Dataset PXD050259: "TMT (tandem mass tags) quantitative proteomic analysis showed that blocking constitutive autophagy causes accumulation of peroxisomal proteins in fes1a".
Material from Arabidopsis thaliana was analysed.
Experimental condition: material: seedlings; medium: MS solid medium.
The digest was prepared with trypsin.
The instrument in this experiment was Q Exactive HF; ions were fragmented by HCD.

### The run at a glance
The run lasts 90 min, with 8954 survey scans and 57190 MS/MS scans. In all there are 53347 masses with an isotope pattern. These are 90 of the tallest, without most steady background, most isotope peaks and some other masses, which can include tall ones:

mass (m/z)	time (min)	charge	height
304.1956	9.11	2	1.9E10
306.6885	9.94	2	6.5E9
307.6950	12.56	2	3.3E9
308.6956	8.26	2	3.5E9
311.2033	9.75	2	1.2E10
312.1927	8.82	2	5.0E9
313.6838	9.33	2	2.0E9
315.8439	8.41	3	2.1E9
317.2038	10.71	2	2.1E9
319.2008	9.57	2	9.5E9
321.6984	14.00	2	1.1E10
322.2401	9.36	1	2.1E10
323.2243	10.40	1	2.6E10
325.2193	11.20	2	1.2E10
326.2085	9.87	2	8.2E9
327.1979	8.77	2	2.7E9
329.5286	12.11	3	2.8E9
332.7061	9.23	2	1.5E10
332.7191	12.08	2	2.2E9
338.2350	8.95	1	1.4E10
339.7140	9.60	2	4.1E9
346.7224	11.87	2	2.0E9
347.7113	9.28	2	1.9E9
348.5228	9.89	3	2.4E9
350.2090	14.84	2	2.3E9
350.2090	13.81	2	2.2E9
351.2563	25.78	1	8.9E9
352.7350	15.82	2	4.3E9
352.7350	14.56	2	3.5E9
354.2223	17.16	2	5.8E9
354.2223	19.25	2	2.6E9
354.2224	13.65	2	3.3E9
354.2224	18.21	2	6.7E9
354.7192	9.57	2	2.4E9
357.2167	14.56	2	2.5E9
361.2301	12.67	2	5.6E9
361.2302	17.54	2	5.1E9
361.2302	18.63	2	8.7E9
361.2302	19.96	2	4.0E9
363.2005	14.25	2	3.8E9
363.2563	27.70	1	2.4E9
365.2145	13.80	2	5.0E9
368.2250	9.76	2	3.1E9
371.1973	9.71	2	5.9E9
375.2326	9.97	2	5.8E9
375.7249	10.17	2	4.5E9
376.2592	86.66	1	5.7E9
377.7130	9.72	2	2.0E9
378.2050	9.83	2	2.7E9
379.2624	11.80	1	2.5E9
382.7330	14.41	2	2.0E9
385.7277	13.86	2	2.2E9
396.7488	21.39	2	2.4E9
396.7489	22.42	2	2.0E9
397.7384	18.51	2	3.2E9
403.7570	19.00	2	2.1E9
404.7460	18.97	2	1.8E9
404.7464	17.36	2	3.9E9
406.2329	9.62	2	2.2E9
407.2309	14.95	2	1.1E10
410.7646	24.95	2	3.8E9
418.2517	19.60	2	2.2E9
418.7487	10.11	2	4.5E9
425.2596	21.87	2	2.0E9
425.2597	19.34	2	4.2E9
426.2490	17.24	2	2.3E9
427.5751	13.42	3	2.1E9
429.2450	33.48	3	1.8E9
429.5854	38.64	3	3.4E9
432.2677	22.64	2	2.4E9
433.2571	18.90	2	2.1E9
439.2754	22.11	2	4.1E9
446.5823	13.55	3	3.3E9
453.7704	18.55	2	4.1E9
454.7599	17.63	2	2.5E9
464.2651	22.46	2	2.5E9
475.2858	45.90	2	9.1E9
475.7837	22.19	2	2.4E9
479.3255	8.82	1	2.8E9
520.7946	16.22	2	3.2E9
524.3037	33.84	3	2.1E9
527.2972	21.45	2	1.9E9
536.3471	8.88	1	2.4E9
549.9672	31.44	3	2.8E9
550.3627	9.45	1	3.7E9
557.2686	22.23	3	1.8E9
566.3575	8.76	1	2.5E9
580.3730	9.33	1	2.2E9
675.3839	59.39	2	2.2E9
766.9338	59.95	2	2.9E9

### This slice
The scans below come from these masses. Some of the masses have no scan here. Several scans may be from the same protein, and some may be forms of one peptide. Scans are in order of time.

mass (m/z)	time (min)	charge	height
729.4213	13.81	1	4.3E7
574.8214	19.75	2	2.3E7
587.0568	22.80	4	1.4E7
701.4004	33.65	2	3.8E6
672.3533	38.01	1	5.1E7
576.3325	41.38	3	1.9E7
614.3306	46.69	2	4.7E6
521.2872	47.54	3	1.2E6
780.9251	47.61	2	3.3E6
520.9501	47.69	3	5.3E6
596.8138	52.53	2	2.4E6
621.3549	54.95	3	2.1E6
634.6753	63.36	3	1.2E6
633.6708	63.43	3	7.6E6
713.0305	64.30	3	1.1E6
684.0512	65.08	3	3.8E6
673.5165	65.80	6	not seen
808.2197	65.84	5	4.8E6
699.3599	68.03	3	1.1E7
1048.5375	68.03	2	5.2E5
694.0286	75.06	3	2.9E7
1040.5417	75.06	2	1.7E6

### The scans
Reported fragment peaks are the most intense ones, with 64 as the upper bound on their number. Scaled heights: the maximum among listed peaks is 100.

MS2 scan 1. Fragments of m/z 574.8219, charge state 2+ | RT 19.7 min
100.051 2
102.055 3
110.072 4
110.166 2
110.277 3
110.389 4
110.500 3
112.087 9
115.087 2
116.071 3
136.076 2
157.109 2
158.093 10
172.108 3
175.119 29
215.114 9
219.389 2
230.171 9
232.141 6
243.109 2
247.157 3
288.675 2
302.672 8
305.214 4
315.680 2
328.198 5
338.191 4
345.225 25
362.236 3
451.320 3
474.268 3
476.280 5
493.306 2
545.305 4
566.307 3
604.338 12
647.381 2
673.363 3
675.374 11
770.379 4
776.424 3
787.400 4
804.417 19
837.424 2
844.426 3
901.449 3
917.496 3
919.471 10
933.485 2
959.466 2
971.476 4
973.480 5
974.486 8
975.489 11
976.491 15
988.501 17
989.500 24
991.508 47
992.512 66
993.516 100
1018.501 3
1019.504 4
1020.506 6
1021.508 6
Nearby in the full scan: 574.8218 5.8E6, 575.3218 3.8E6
Matched peaks:
ion	m/z
y1	175.119
y2	232.141
y3	345.225
y4	474.268
y5	545.305
y6	673.363
y7	787.400
b1	362.236
b2	476.280
b3	604.338
b4	675.374
b5	804.417
b6	917.496
y1-H2O	157.109
y1-NH3	158.093
y2-NH3	215.114
y3-NH3	328.198
y7-NH3	770.379
a4	647.381
a5	776.424
precursor-NH3++	566.307
immonium E	102.055
immonium R-NH3	112.087
cleaved tag	305.214
Hits:
#1 [TMTpro]-GNQAELGR (high, 99%)

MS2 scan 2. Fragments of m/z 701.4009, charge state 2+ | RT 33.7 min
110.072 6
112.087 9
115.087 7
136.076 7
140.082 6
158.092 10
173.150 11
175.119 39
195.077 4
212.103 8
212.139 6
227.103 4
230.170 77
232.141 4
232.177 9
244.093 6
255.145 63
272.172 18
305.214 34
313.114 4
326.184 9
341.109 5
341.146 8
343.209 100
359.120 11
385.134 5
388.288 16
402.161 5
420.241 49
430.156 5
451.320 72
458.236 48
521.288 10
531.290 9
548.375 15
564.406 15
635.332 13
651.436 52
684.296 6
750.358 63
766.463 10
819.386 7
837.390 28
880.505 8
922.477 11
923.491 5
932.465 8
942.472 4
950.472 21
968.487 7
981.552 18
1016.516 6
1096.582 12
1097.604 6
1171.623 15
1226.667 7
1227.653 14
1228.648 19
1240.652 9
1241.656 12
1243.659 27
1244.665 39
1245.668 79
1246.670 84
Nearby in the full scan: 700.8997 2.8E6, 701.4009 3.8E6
Matched peaks:
ion	m/z
y1	451.320
y2	564.406
y3	651.436
y4	766.463
y5	880.505
y6	981.552
b1	420.241
b2	521.288
b3	635.332
b4	750.358
b5	837.390
b6	950.472
b5-H2O	819.386
b6-H2O	932.465
a6	922.477
cleaved tag	305.214
Hits:
#1 [TMTpro]-DTNDSLK[TMTpro] picked at isotope +1 (high, 99%)

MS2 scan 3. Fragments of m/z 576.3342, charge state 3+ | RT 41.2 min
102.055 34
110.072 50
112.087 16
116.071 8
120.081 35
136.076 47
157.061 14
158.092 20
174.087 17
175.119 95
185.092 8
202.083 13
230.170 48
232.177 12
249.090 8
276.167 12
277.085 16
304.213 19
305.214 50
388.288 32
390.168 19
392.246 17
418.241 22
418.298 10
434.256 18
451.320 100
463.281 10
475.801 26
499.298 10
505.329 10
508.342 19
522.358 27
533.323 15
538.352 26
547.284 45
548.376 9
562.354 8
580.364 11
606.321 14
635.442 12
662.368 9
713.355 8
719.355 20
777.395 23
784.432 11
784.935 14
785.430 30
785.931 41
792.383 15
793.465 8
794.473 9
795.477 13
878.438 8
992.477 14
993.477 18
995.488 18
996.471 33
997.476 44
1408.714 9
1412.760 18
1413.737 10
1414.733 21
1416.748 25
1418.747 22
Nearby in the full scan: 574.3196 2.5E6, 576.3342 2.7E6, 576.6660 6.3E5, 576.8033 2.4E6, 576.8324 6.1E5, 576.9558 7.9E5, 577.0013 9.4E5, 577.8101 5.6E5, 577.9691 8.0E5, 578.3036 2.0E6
Matched peaks:
ion	m/z
y1	175.119
y2++	304.213
y5++	475.801
b1	434.256
b2	533.323
b3	662.368
b4	777.395
b5	878.438
y1-NH3	158.092
a2	505.329
immonium E	102.055
immonium R-NH3	112.087
cleaved tag	305.214
Hits:
#1 [TMTpro]-EVEDTIEK[TMTpro]R (high, 99%)

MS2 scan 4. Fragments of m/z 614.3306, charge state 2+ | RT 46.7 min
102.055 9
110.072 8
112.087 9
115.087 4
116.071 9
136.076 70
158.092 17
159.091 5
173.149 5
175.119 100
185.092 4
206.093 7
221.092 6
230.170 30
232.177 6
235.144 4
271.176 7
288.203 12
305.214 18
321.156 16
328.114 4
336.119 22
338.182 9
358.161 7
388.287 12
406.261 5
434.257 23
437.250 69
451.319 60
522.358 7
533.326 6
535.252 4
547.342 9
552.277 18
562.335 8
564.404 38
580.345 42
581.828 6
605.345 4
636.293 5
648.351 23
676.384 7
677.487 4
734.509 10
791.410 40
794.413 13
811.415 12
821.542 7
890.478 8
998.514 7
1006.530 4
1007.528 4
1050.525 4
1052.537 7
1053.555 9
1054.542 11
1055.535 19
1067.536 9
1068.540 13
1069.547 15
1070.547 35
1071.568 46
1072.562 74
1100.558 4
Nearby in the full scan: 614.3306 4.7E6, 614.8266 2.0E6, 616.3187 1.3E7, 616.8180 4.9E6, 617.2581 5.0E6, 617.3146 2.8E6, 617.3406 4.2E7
Matched peaks:
ion	m/z
y1	175.119
y2	338.182
y3	437.250
y4	552.277
b1	434.257
b2	547.342
b3	676.384
b4	791.410
b5	890.478
y1-NH3	158.092
y2-NH3	321.156
y4-NH3	535.252
a1	406.261
internal IED	358.161
immonium E	102.055
immonium R-NH3	112.087
immonium Y	136.076
cleaved tag	305.214
Hits:
#1 [TMTpro]-EIEDVYR (high, 99%)

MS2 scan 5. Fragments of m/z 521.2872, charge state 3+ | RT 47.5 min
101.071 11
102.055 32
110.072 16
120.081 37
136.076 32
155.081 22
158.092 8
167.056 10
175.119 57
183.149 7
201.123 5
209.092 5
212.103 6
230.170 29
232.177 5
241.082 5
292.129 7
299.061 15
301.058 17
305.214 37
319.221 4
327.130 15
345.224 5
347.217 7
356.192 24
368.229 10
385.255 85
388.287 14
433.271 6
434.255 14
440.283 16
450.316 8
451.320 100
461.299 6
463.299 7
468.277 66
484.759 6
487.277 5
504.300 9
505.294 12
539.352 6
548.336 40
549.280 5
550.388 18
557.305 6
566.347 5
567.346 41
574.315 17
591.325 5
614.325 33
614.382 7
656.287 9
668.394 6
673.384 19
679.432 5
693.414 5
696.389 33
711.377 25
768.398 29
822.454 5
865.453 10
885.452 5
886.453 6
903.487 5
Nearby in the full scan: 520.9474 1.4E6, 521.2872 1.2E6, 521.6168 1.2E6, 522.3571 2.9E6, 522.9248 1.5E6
Matched peaks:
ion	m/z
y1	175.119
y3	385.255
y5	557.305
y6	614.325
y7	711.377
y7++	356.192
y8	768.398
y9	865.453
b1	468.277
b2	567.346
b3	696.389
y1-NH3	158.092
y3-NH3	368.229
a1	440.283
a2	539.352
a3	668.394
internal PG	155.081
internal GPG	212.103
internal PGGD	327.130
immonium E	102.055
immonium Y	136.076
cleaved tag	305.214
Hits:
#1 [TMTpro]-YVEPGPGGDPIR picked at isotope +1 (high, 99%)

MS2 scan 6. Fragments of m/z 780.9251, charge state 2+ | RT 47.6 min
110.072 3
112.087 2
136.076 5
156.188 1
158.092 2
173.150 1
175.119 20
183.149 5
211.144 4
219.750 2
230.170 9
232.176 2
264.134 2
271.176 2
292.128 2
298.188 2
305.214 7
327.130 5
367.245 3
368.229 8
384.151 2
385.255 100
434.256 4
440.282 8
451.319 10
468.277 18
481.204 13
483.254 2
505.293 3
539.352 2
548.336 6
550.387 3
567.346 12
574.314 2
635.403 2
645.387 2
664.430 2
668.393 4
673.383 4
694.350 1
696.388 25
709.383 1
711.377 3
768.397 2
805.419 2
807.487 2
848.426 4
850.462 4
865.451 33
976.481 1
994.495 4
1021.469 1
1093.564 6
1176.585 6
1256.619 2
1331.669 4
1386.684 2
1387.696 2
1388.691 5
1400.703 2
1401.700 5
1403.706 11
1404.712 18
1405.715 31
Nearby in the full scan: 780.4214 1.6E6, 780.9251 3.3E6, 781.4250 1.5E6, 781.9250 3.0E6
Matched peaks:
ion	m/z
y1	175.119
y3	385.255
y7	711.377
y8	768.397
y9	865.451
y10	994.495
y11	1093.564
b1	468.277
b2	567.346
b3	696.388
b5	850.462
b9	1176.585
y1-NH3	158.092
y2-NH3	271.176
y3-H2O	367.245
y3-NH3	368.229
y4-NH3	483.254
y7-NH3	694.350
y9-NH3	848.426
y10-H2O	976.481
a1	440.282
a2	539.352
a3	668.393
internal PI-CO	183.149
internal PI	211.144
internal PGGD	327.130
internal PGPGGD	481.204
immonium R-NH3	112.087
immonium Y	136.076
cleaved tag	305.214
Hits:
#1 [TMTpro]-YVEPGPGGDPIR (fairly high, 90%)

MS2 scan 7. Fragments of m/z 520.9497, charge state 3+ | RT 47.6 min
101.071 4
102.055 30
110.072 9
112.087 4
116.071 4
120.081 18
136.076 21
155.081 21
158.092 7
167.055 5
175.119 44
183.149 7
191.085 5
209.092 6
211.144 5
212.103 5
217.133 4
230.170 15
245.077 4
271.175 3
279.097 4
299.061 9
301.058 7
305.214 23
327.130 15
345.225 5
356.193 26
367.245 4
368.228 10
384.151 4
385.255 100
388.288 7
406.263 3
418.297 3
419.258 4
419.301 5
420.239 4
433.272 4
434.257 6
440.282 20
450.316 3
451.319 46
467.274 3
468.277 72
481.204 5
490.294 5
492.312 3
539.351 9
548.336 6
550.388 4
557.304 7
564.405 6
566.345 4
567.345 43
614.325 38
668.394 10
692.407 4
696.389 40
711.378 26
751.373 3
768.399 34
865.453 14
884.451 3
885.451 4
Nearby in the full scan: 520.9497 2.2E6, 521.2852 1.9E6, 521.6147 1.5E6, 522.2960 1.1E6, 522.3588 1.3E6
Same neutral mass as scan 6, at another charge and at about the same time. Shared peaks include scan 6's b1, b2, b3, y1, y3, y7, y8 and y9.
Matched peaks:
ion	m/z
y1	175.119
y3	385.255
y5	557.304
y6	614.325
y7	711.378
y7++	356.193
y8	768.399
y9	865.453
b1	468.277
b2	567.345
b3	696.389
y1-NH3	158.092
y2-NH3	271.175
y3-H2O	367.245
y3-NH3	368.228
y8-NH3	751.373
a1	440.282
a2	539.351
a3	668.394
internal PG	155.081
internal PI-CO	183.149
internal PI	211.144
internal GPG	212.103
internal PGGD	327.130
internal PGPGGD	481.204
immonium E	102.055
immonium R-NH3	112.087
immonium Y	136.076
cleaved tag	305.214
Hits:
#1 [TMTpro]-YVEPGPGGDPIR (high, 99%)

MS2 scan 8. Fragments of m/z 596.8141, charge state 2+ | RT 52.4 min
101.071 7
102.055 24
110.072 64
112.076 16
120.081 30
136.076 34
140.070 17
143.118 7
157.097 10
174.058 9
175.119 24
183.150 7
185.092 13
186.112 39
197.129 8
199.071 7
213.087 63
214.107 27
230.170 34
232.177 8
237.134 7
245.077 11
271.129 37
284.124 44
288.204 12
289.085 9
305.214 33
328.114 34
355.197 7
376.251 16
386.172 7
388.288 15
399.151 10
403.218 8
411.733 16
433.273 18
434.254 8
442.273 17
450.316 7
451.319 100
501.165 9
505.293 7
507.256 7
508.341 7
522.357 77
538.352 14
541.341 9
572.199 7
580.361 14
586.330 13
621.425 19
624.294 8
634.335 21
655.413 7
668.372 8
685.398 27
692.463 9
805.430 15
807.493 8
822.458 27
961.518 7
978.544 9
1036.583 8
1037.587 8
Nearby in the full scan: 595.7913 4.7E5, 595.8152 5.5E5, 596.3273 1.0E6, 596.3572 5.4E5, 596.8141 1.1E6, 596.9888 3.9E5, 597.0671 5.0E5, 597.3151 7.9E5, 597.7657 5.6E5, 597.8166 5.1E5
Matched peaks:
ion	m/z
y1	451.319
y2	522.357
y3	621.425
y4	692.463
y5	807.493
b1	174.058
b2	289.085
b4	501.165
b5	572.199
internal PDA	284.124
internal DPD	328.114
internal DPDA	399.151
cleaved tag	305.214
Hits:
#1 [Acetyl]-MDPDAVAK[TMTpro] (high, 99%)

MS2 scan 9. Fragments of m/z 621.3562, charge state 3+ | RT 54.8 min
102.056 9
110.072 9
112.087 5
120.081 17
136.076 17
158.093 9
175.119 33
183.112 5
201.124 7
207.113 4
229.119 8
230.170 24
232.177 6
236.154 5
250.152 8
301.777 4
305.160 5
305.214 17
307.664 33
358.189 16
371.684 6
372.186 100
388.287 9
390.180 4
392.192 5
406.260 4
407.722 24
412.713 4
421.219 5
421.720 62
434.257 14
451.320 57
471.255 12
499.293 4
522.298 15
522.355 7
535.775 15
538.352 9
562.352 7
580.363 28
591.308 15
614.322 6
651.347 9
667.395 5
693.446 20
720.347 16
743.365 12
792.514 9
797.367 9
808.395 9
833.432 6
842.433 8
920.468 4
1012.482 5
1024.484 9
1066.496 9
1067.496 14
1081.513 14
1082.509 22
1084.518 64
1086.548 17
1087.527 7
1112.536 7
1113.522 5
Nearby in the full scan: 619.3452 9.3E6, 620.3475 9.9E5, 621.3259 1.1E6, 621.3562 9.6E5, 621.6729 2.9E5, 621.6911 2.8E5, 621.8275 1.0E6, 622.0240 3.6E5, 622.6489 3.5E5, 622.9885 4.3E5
Matched peaks:
ion	m/z
y1	451.320
y2	580.363
y3	693.446
y4	792.514
b2	499.293
b2++	250.152
b3	614.322
b3++	307.664
b4	743.365
b4++	372.186
b5	842.433
b5++	421.720
b6++	471.255
b7++	535.775
y2-H2O	562.352
b5-H2O++	412.713
internal EV-CO	201.124
internal EV	229.119
immonium E	102.056
immonium H	110.072
cleaved tag	305.214
Hits:
#1 [TMTpro]-GHDEVVEVIEK[TMTpro] (high, 99%)

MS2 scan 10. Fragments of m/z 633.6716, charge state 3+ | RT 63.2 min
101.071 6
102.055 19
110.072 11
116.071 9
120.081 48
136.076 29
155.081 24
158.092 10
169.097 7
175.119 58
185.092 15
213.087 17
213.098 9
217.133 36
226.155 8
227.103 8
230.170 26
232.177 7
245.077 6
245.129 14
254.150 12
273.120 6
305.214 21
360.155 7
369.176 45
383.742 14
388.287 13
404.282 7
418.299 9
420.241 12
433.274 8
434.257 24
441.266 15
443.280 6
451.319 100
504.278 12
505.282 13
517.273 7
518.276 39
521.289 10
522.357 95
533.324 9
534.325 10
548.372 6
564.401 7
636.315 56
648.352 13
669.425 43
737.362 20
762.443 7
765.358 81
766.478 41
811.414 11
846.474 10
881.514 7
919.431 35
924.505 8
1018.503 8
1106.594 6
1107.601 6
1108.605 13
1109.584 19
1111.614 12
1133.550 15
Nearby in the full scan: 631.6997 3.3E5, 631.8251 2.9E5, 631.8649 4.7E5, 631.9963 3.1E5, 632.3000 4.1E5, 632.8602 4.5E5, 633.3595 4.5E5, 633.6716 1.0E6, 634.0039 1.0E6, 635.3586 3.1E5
Matched peaks:
ion	m/z
y1	451.319
y2	522.357
y3	669.425
y4	766.478
y4++	383.742
b1	434.257
b2	521.289
b3	636.315
b4	765.358
b6	919.431
b7	1018.503
a4	737.362
internal PG	155.081
internal DP-CO	185.092
internal DP	213.087
internal PF-CO	217.133
internal EP	227.103
internal DE	245.077
internal PF	245.129
internal PGV	254.150
internal DPF	360.155
internal PGVD	369.176
immonium E	102.055
immonium F	120.081
cleaved tag	305.214
Hits:
#1 [TMTpro]-ESDEPGVDPFAK[TMTpro] (high, 99%)

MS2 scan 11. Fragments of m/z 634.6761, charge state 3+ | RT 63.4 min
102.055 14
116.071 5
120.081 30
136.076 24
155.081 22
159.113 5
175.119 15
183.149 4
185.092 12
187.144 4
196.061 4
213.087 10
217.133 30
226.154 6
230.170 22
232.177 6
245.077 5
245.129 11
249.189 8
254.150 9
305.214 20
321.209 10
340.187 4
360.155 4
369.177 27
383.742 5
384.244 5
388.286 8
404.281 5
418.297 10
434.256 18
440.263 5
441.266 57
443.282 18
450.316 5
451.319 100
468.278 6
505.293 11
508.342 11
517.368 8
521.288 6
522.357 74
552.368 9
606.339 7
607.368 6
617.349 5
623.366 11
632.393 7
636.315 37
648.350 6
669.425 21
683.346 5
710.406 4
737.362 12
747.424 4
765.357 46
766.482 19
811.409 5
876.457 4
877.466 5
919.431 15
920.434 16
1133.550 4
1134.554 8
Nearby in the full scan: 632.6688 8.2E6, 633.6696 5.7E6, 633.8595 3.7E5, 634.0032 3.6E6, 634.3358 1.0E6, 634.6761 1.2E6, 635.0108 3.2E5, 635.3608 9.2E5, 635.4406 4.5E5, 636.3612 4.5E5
Matched peaks:
ion	m/z
y1	451.319
y2	522.357
y3	669.425
y4	766.482
y4++	383.742
b1	434.256
b2	521.288
b3	636.315
b4	765.357
b6	919.431
a4	737.362
internal PG	155.081
internal DP-CO	185.092
internal DP	213.087
internal PF-CO	217.133
internal DE	245.077
internal PF	245.129
internal PGV	254.150
internal DPF	360.155
internal PGVD	369.177
immonium E	102.055
immonium F	120.081
cleaved tag	305.214
y4++ iso1	384.244
b6 iso1	920.434
Hits:
#1 [TMTpro]-ESDEPGVDPFAK[TMTpro] picked at isotope +3 (high, 99%)

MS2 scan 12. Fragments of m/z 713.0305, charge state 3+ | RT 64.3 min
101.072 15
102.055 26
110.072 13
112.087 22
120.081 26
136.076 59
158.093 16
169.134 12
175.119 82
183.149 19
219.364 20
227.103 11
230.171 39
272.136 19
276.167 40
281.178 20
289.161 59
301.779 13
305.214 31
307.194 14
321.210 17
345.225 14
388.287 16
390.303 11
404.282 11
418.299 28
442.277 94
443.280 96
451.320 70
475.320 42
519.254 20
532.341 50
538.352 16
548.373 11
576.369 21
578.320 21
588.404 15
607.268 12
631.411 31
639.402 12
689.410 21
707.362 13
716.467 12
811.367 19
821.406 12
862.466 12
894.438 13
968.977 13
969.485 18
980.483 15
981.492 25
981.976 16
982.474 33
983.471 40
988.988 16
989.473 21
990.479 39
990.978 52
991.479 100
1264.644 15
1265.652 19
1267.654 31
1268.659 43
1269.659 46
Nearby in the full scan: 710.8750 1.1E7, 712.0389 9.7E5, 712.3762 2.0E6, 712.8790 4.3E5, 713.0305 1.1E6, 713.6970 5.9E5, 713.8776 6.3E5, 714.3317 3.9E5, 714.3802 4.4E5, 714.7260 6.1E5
Matched peaks: nothing assigned
Hits: unknown

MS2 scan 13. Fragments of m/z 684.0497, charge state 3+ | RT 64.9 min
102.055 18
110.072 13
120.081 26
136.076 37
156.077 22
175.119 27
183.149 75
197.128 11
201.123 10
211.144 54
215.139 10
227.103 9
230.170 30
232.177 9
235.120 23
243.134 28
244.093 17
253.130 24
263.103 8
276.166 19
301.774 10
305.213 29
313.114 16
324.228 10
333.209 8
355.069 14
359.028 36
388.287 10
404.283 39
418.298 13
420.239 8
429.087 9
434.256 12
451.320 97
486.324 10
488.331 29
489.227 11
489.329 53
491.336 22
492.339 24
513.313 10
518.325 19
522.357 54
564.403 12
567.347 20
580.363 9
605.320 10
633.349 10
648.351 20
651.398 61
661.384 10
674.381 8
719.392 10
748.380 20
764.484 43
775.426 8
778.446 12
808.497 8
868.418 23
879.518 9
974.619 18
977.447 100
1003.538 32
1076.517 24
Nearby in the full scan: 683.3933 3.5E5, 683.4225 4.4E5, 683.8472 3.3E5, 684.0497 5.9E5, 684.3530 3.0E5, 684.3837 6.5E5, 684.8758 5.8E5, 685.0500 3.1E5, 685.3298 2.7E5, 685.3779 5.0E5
Matched peaks:
ion	m/z
y1	451.320
y2	522.357
y3	651.398
y4	764.484
y6	974.619
b1	404.283
b2	518.325
b3	633.349
b4	748.380
b6	977.447
b7	1076.517
internal PII	324.228
immonium E	102.055
cleaved tag	305.213
Hits:
#1 [TMTpro]-VNDDNDVPIIEAK[TMTpro] (high, 99%)

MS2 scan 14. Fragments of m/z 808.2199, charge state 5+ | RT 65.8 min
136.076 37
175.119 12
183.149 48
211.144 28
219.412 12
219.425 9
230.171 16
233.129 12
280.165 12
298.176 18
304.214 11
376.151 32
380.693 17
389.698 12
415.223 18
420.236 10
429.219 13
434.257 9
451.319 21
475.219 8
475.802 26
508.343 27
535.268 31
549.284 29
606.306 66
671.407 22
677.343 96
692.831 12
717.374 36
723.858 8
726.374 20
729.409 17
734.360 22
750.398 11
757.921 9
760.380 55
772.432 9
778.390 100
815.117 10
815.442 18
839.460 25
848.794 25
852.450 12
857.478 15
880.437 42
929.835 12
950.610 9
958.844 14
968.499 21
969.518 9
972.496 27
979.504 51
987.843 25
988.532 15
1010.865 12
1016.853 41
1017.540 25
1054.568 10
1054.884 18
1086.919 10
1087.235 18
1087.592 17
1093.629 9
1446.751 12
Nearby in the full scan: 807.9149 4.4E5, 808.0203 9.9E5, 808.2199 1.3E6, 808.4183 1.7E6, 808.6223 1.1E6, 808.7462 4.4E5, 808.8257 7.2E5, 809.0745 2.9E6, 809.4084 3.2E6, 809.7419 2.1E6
Matched peaks:
ion	m/z
y1	175.119
y2++	304.214
y5	950.610
y5++	475.802
y13++	1093.629
y13+++	729.409
y14+++	772.432
y15+++	815.117
y16+++	848.794
y18+++	929.835
y19+++	958.844
y20+++	987.843
y21+++	1016.853
y22+++	1054.568
y23+++	1086.919
b1	420.236
b2	535.268
b3	606.306
b4	677.343
b5	778.390
b7	988.532
b5-H2O	760.380
a5	750.398
internal PL-CO	183.149
internal PL	211.144
internal PLS-H2O	280.165
internal PLS	298.176
Hits:
#1 [TMTpro]-DDAATPLSSSDQTQETETK[TMTpro]EVEDTIEK[TMTpro]R picked at isotope +1 (fairly high, 95%)

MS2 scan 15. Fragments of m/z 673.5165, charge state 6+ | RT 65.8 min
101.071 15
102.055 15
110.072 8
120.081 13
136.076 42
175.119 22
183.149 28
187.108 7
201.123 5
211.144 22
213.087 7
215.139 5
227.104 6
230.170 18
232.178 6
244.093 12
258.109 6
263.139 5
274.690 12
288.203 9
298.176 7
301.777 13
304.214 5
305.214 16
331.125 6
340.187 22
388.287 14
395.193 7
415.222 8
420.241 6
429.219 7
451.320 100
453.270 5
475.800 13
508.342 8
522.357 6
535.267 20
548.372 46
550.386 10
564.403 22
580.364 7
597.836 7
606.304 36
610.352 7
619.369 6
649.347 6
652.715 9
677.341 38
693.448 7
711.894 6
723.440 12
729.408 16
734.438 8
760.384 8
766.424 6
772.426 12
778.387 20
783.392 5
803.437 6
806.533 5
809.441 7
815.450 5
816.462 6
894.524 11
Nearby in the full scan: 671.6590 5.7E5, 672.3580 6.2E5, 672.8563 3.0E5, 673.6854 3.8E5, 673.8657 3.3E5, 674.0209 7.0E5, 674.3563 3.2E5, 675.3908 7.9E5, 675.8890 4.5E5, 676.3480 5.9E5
Against scan 3, the neutral mass is about 2309.07 Da heavier. Shared peaks include that scan's y1, y2++ and y5++.
Matched peaks:
ion	m/z
y1	175.119
y2++	304.214
y5++	475.800
y7++	597.836
y9++	711.894
y11+++	652.715
y13+++	729.408
y14+++	772.426
b1	420.241
b2	535.267
b3	606.304
b4	677.341
b5	778.387
b5-H2O	760.384
a4	649.347
internal DAA	258.109
internal PLS	298.176
internal SDQ	331.125
immonium Q	101.071
immonium E	102.055
cleaved tag	305.214
Hits:
#1 [TMTpro]-DDAATPLSSSDQTQETETK[TMTpro]EVEDTIEK[TMTpro]R (fairly high, 90%)

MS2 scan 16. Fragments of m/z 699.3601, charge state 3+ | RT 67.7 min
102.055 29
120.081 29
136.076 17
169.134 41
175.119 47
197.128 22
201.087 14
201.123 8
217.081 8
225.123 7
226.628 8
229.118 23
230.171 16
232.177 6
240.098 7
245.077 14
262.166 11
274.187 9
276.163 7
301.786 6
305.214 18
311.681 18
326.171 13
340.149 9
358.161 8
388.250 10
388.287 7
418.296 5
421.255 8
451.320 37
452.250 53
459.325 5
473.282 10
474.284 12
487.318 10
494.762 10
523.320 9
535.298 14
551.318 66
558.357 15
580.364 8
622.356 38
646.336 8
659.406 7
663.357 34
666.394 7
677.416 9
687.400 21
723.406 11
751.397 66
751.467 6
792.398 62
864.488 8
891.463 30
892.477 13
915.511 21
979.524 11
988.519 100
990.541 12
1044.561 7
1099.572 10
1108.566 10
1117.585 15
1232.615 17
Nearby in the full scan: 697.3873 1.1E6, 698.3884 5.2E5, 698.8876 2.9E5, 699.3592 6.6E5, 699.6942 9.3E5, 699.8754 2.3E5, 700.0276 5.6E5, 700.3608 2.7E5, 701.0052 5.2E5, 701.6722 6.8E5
Matched peaks:
ion	m/z
y1	175.119
y2	274.187
y3	421.255
y4	535.298
y5	663.357
y6	792.398
y7	891.463
y8	988.519
y8++	494.762
b1	452.250
b2	551.318
b3	622.356
b4	751.397
b5	864.488
b7	1108.566
y5-NH3	646.336
b2-CH4SO	487.318
b3-CH4SO	558.357
b4-CH4SO	687.400
b6-CH4SO	915.511
a2	523.320
a4	723.406
internal PV-CO	169.134
internal PV	197.128
internal AE	201.087
internal LD-CO	201.123
internal DE-CO	217.081
internal LD	229.118
internal DE	245.077
internal EPV	326.171
internal ELD-H2O	340.149
internal ELD	358.161
immonium E	102.055
immonium F	120.081
cleaved tag	305.214
Hits:
#1 [TMTpro]-M[Oxidation]VAELDEPVEQNFVR (high, 99%)

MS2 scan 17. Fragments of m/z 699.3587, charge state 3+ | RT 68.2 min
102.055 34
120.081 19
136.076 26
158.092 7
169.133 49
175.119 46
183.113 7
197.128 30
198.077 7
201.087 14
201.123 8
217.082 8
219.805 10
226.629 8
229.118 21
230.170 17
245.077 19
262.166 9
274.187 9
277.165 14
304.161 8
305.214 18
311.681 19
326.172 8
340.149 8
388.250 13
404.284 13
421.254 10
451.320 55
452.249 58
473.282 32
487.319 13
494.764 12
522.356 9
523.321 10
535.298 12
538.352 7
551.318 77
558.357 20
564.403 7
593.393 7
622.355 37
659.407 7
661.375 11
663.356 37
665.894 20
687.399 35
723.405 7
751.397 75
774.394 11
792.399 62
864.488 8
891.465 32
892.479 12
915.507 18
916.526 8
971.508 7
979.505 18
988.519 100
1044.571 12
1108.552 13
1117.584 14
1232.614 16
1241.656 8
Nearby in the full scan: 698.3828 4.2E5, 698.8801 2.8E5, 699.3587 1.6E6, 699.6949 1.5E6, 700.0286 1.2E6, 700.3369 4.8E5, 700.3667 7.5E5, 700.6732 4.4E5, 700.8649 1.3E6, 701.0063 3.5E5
Same precursor as scan 16. The peaks in common include that scan's y2, y3, y4, y5, y6, y7, y8 and y8++.
Matched peaks:
ion	m/z
y1	175.119
y2	274.187
y3	421.254
y4	535.298
y5	663.356
y6	792.399
y7	891.465
y8	988.519
y8++	494.764
b1	452.249
b2	551.318
b3	622.355
b4	751.397
b5	864.488
b6	979.505
b7	1108.552
y1-NH3	158.092
y6-H2O	774.394
b2-CH4SO	487.319
b3-CH4SO	558.357
b4-CH4SO	687.399
b6-CH4SO	915.507
a2	523.321
a4	723.405
internal PV-CO	169.133
internal PV	197.128
internal AE	201.087
internal LD-CO	201.123
internal DE-CO	217.082
internal LD	229.118
internal DE	245.077
internal EPV	326.172
immonium E	102.055
immonium F	120.081
cleaved tag	305.214
Hits:
#1 [TMTpro]-M[Oxidation]VAELDEPVEQNFVR (high, 99%)

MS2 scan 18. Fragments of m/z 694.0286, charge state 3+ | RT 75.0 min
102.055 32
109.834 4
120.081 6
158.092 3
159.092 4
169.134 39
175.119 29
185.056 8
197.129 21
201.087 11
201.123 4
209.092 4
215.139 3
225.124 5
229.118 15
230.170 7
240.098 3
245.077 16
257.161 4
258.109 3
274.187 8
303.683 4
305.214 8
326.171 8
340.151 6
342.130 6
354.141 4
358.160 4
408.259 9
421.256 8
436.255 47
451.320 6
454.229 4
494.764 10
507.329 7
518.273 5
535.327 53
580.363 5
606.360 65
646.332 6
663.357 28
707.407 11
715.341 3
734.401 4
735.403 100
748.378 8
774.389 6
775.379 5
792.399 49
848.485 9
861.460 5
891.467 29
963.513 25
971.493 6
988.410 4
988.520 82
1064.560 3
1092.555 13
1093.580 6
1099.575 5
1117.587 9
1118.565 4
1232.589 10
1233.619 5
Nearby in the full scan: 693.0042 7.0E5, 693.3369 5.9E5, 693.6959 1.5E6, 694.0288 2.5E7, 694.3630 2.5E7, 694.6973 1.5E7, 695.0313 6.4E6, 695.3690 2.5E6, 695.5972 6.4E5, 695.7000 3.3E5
Compared with scan 17, this peptide measures about 15.99 Da lighter. Recurring here: that scan's y1, y2, y3, y5, y6, y7, y8 and y8++. Shifted by that mass: scan 17's b1 to 436.255, b2 to 535.327, b3 to 606.360, b4 to 735.403, b5 to 848.485.
Matched peaks:
ion	m/z
y1	175.119
y2	274.187
y3	421.256
y5	663.357
y6	792.399
y7	891.467
y8	988.520
y8++	494.764
y10	1232.589
b1	436.255
b2	535.327
b3	606.360
b4	735.403
b5	848.485
b6	963.513
b7	1092.555
y1-NH3	158.092
y2-NH3	257.161
y4-NH3	518.273
y5-NH3	646.332
y6-H2O	774.389
y6-NH3	775.379
y8-NH3	971.493
a1	408.259
a2	507.329
a4	707.407
a7	1064.560
internal PV-CO	169.134
internal PV	197.129
internal AE	201.087
internal LD-CO	201.123
internal LD	229.118
internal EQ-H2O	240.098
internal DE	245.077
internal EQ	258.109
internal EPV	326.171
internal ELD-H2O	340.151
internal DEP	342.130
internal ELD	358.160
internal PVEQ	454.229
internal PVEQNF	715.341
immonium E	102.055
immonium F	120.081
cleaved tag	305.214
Hits:
#1 [TMTpro]-MVAELDEPVEQNFVR (high, 99%)

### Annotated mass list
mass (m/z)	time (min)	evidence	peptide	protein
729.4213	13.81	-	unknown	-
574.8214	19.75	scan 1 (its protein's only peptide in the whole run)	[TMTpro]-GNQAELGR	At3g61080 (rests on one peptide)
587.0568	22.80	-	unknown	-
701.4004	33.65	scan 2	[TMTpro]-DTNDSLK[TMTpro] picked at isotope +1	CHLH
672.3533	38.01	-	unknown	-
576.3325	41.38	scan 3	[TMTpro]-EVEDTIEK[TMTpro]R	hypothetical protein (A0A178W6Q7)
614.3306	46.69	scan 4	[TMTpro]-EIEDVYR	CHLH
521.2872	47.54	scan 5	[TMTpro]-YVEPGPGGDPIR picked at isotope +1	CHLH
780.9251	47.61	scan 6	[TMTpro]-YVEPGPGGDPIR	CHLH
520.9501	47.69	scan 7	[TMTpro]-YVEPGPGGDPIR	CHLH
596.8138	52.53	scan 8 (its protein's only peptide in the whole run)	[Acetyl]-MDPDAVAK[TMTpro]	NTF2A (rests on one peptide)
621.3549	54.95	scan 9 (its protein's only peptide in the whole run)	[TMTpro]-GHDEVVEVIEK[TMTpro]	P4H5 (rests on one peptide)
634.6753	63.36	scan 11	[TMTpro]-ESDEPGVDPFAK[TMTpro] picked at isotope +3	At2g37990
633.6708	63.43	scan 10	[TMTpro]-ESDEPGVDPFAK[TMTpro]	At2g37990
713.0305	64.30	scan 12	unknown	-
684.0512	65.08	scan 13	[TMTpro]-VNDDNDVPIIEAK[TMTpro]	At2g37990
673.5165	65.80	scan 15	[TMTpro]-DDAATPLSSSDQTQETETK[TMTpro]EVEDTIEK[TMTpro]R	hypothetical protein (A0A178W6Q7)
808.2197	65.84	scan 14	[TMTpro]-DDAATPLSSSDQTQETETK[TMTpro]EVEDTIEK[TMTpro]R picked at isotope +1	hypothetical protein (A0A178W6Q7)
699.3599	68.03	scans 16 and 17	[TMTpro]-M[Oxidation]VAELDEPVEQNFVR	CHLH
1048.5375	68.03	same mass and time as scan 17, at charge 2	[TMTpro]-M[Oxidation]VAELDEPVEQNFVR	CHLH
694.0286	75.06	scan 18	[TMTpro]-MVAELDEPVEQNFVR	CHLH
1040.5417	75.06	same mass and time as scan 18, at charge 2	[TMTpro]-MVAELDEPVEQNFVR	CHLH

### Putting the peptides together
- Scans 2, 4, 5, 6, 7, 16, 17 and 18: 4 peptides of Magnesium-chelatase subunit ChlH, chloroplastic (CHLH, Q9FNB0). These scans cover residues 311-317, 855-861, 966-977 and 1107-1121 of its 1381 residues.
- Scans 3, 14 and 15: 2 peptides of hypothetical protein (AXX17_At1g48980, A0A178W6Q7). These scans cover residues 59-86 of its 195 residues.
- Scans 10, 11 and 13: 2 peptides of Ribosome biogenesis regulatory protein homolog (At2g37990, Q9SH88). These scans cover residues 129-153 of its 318 residues.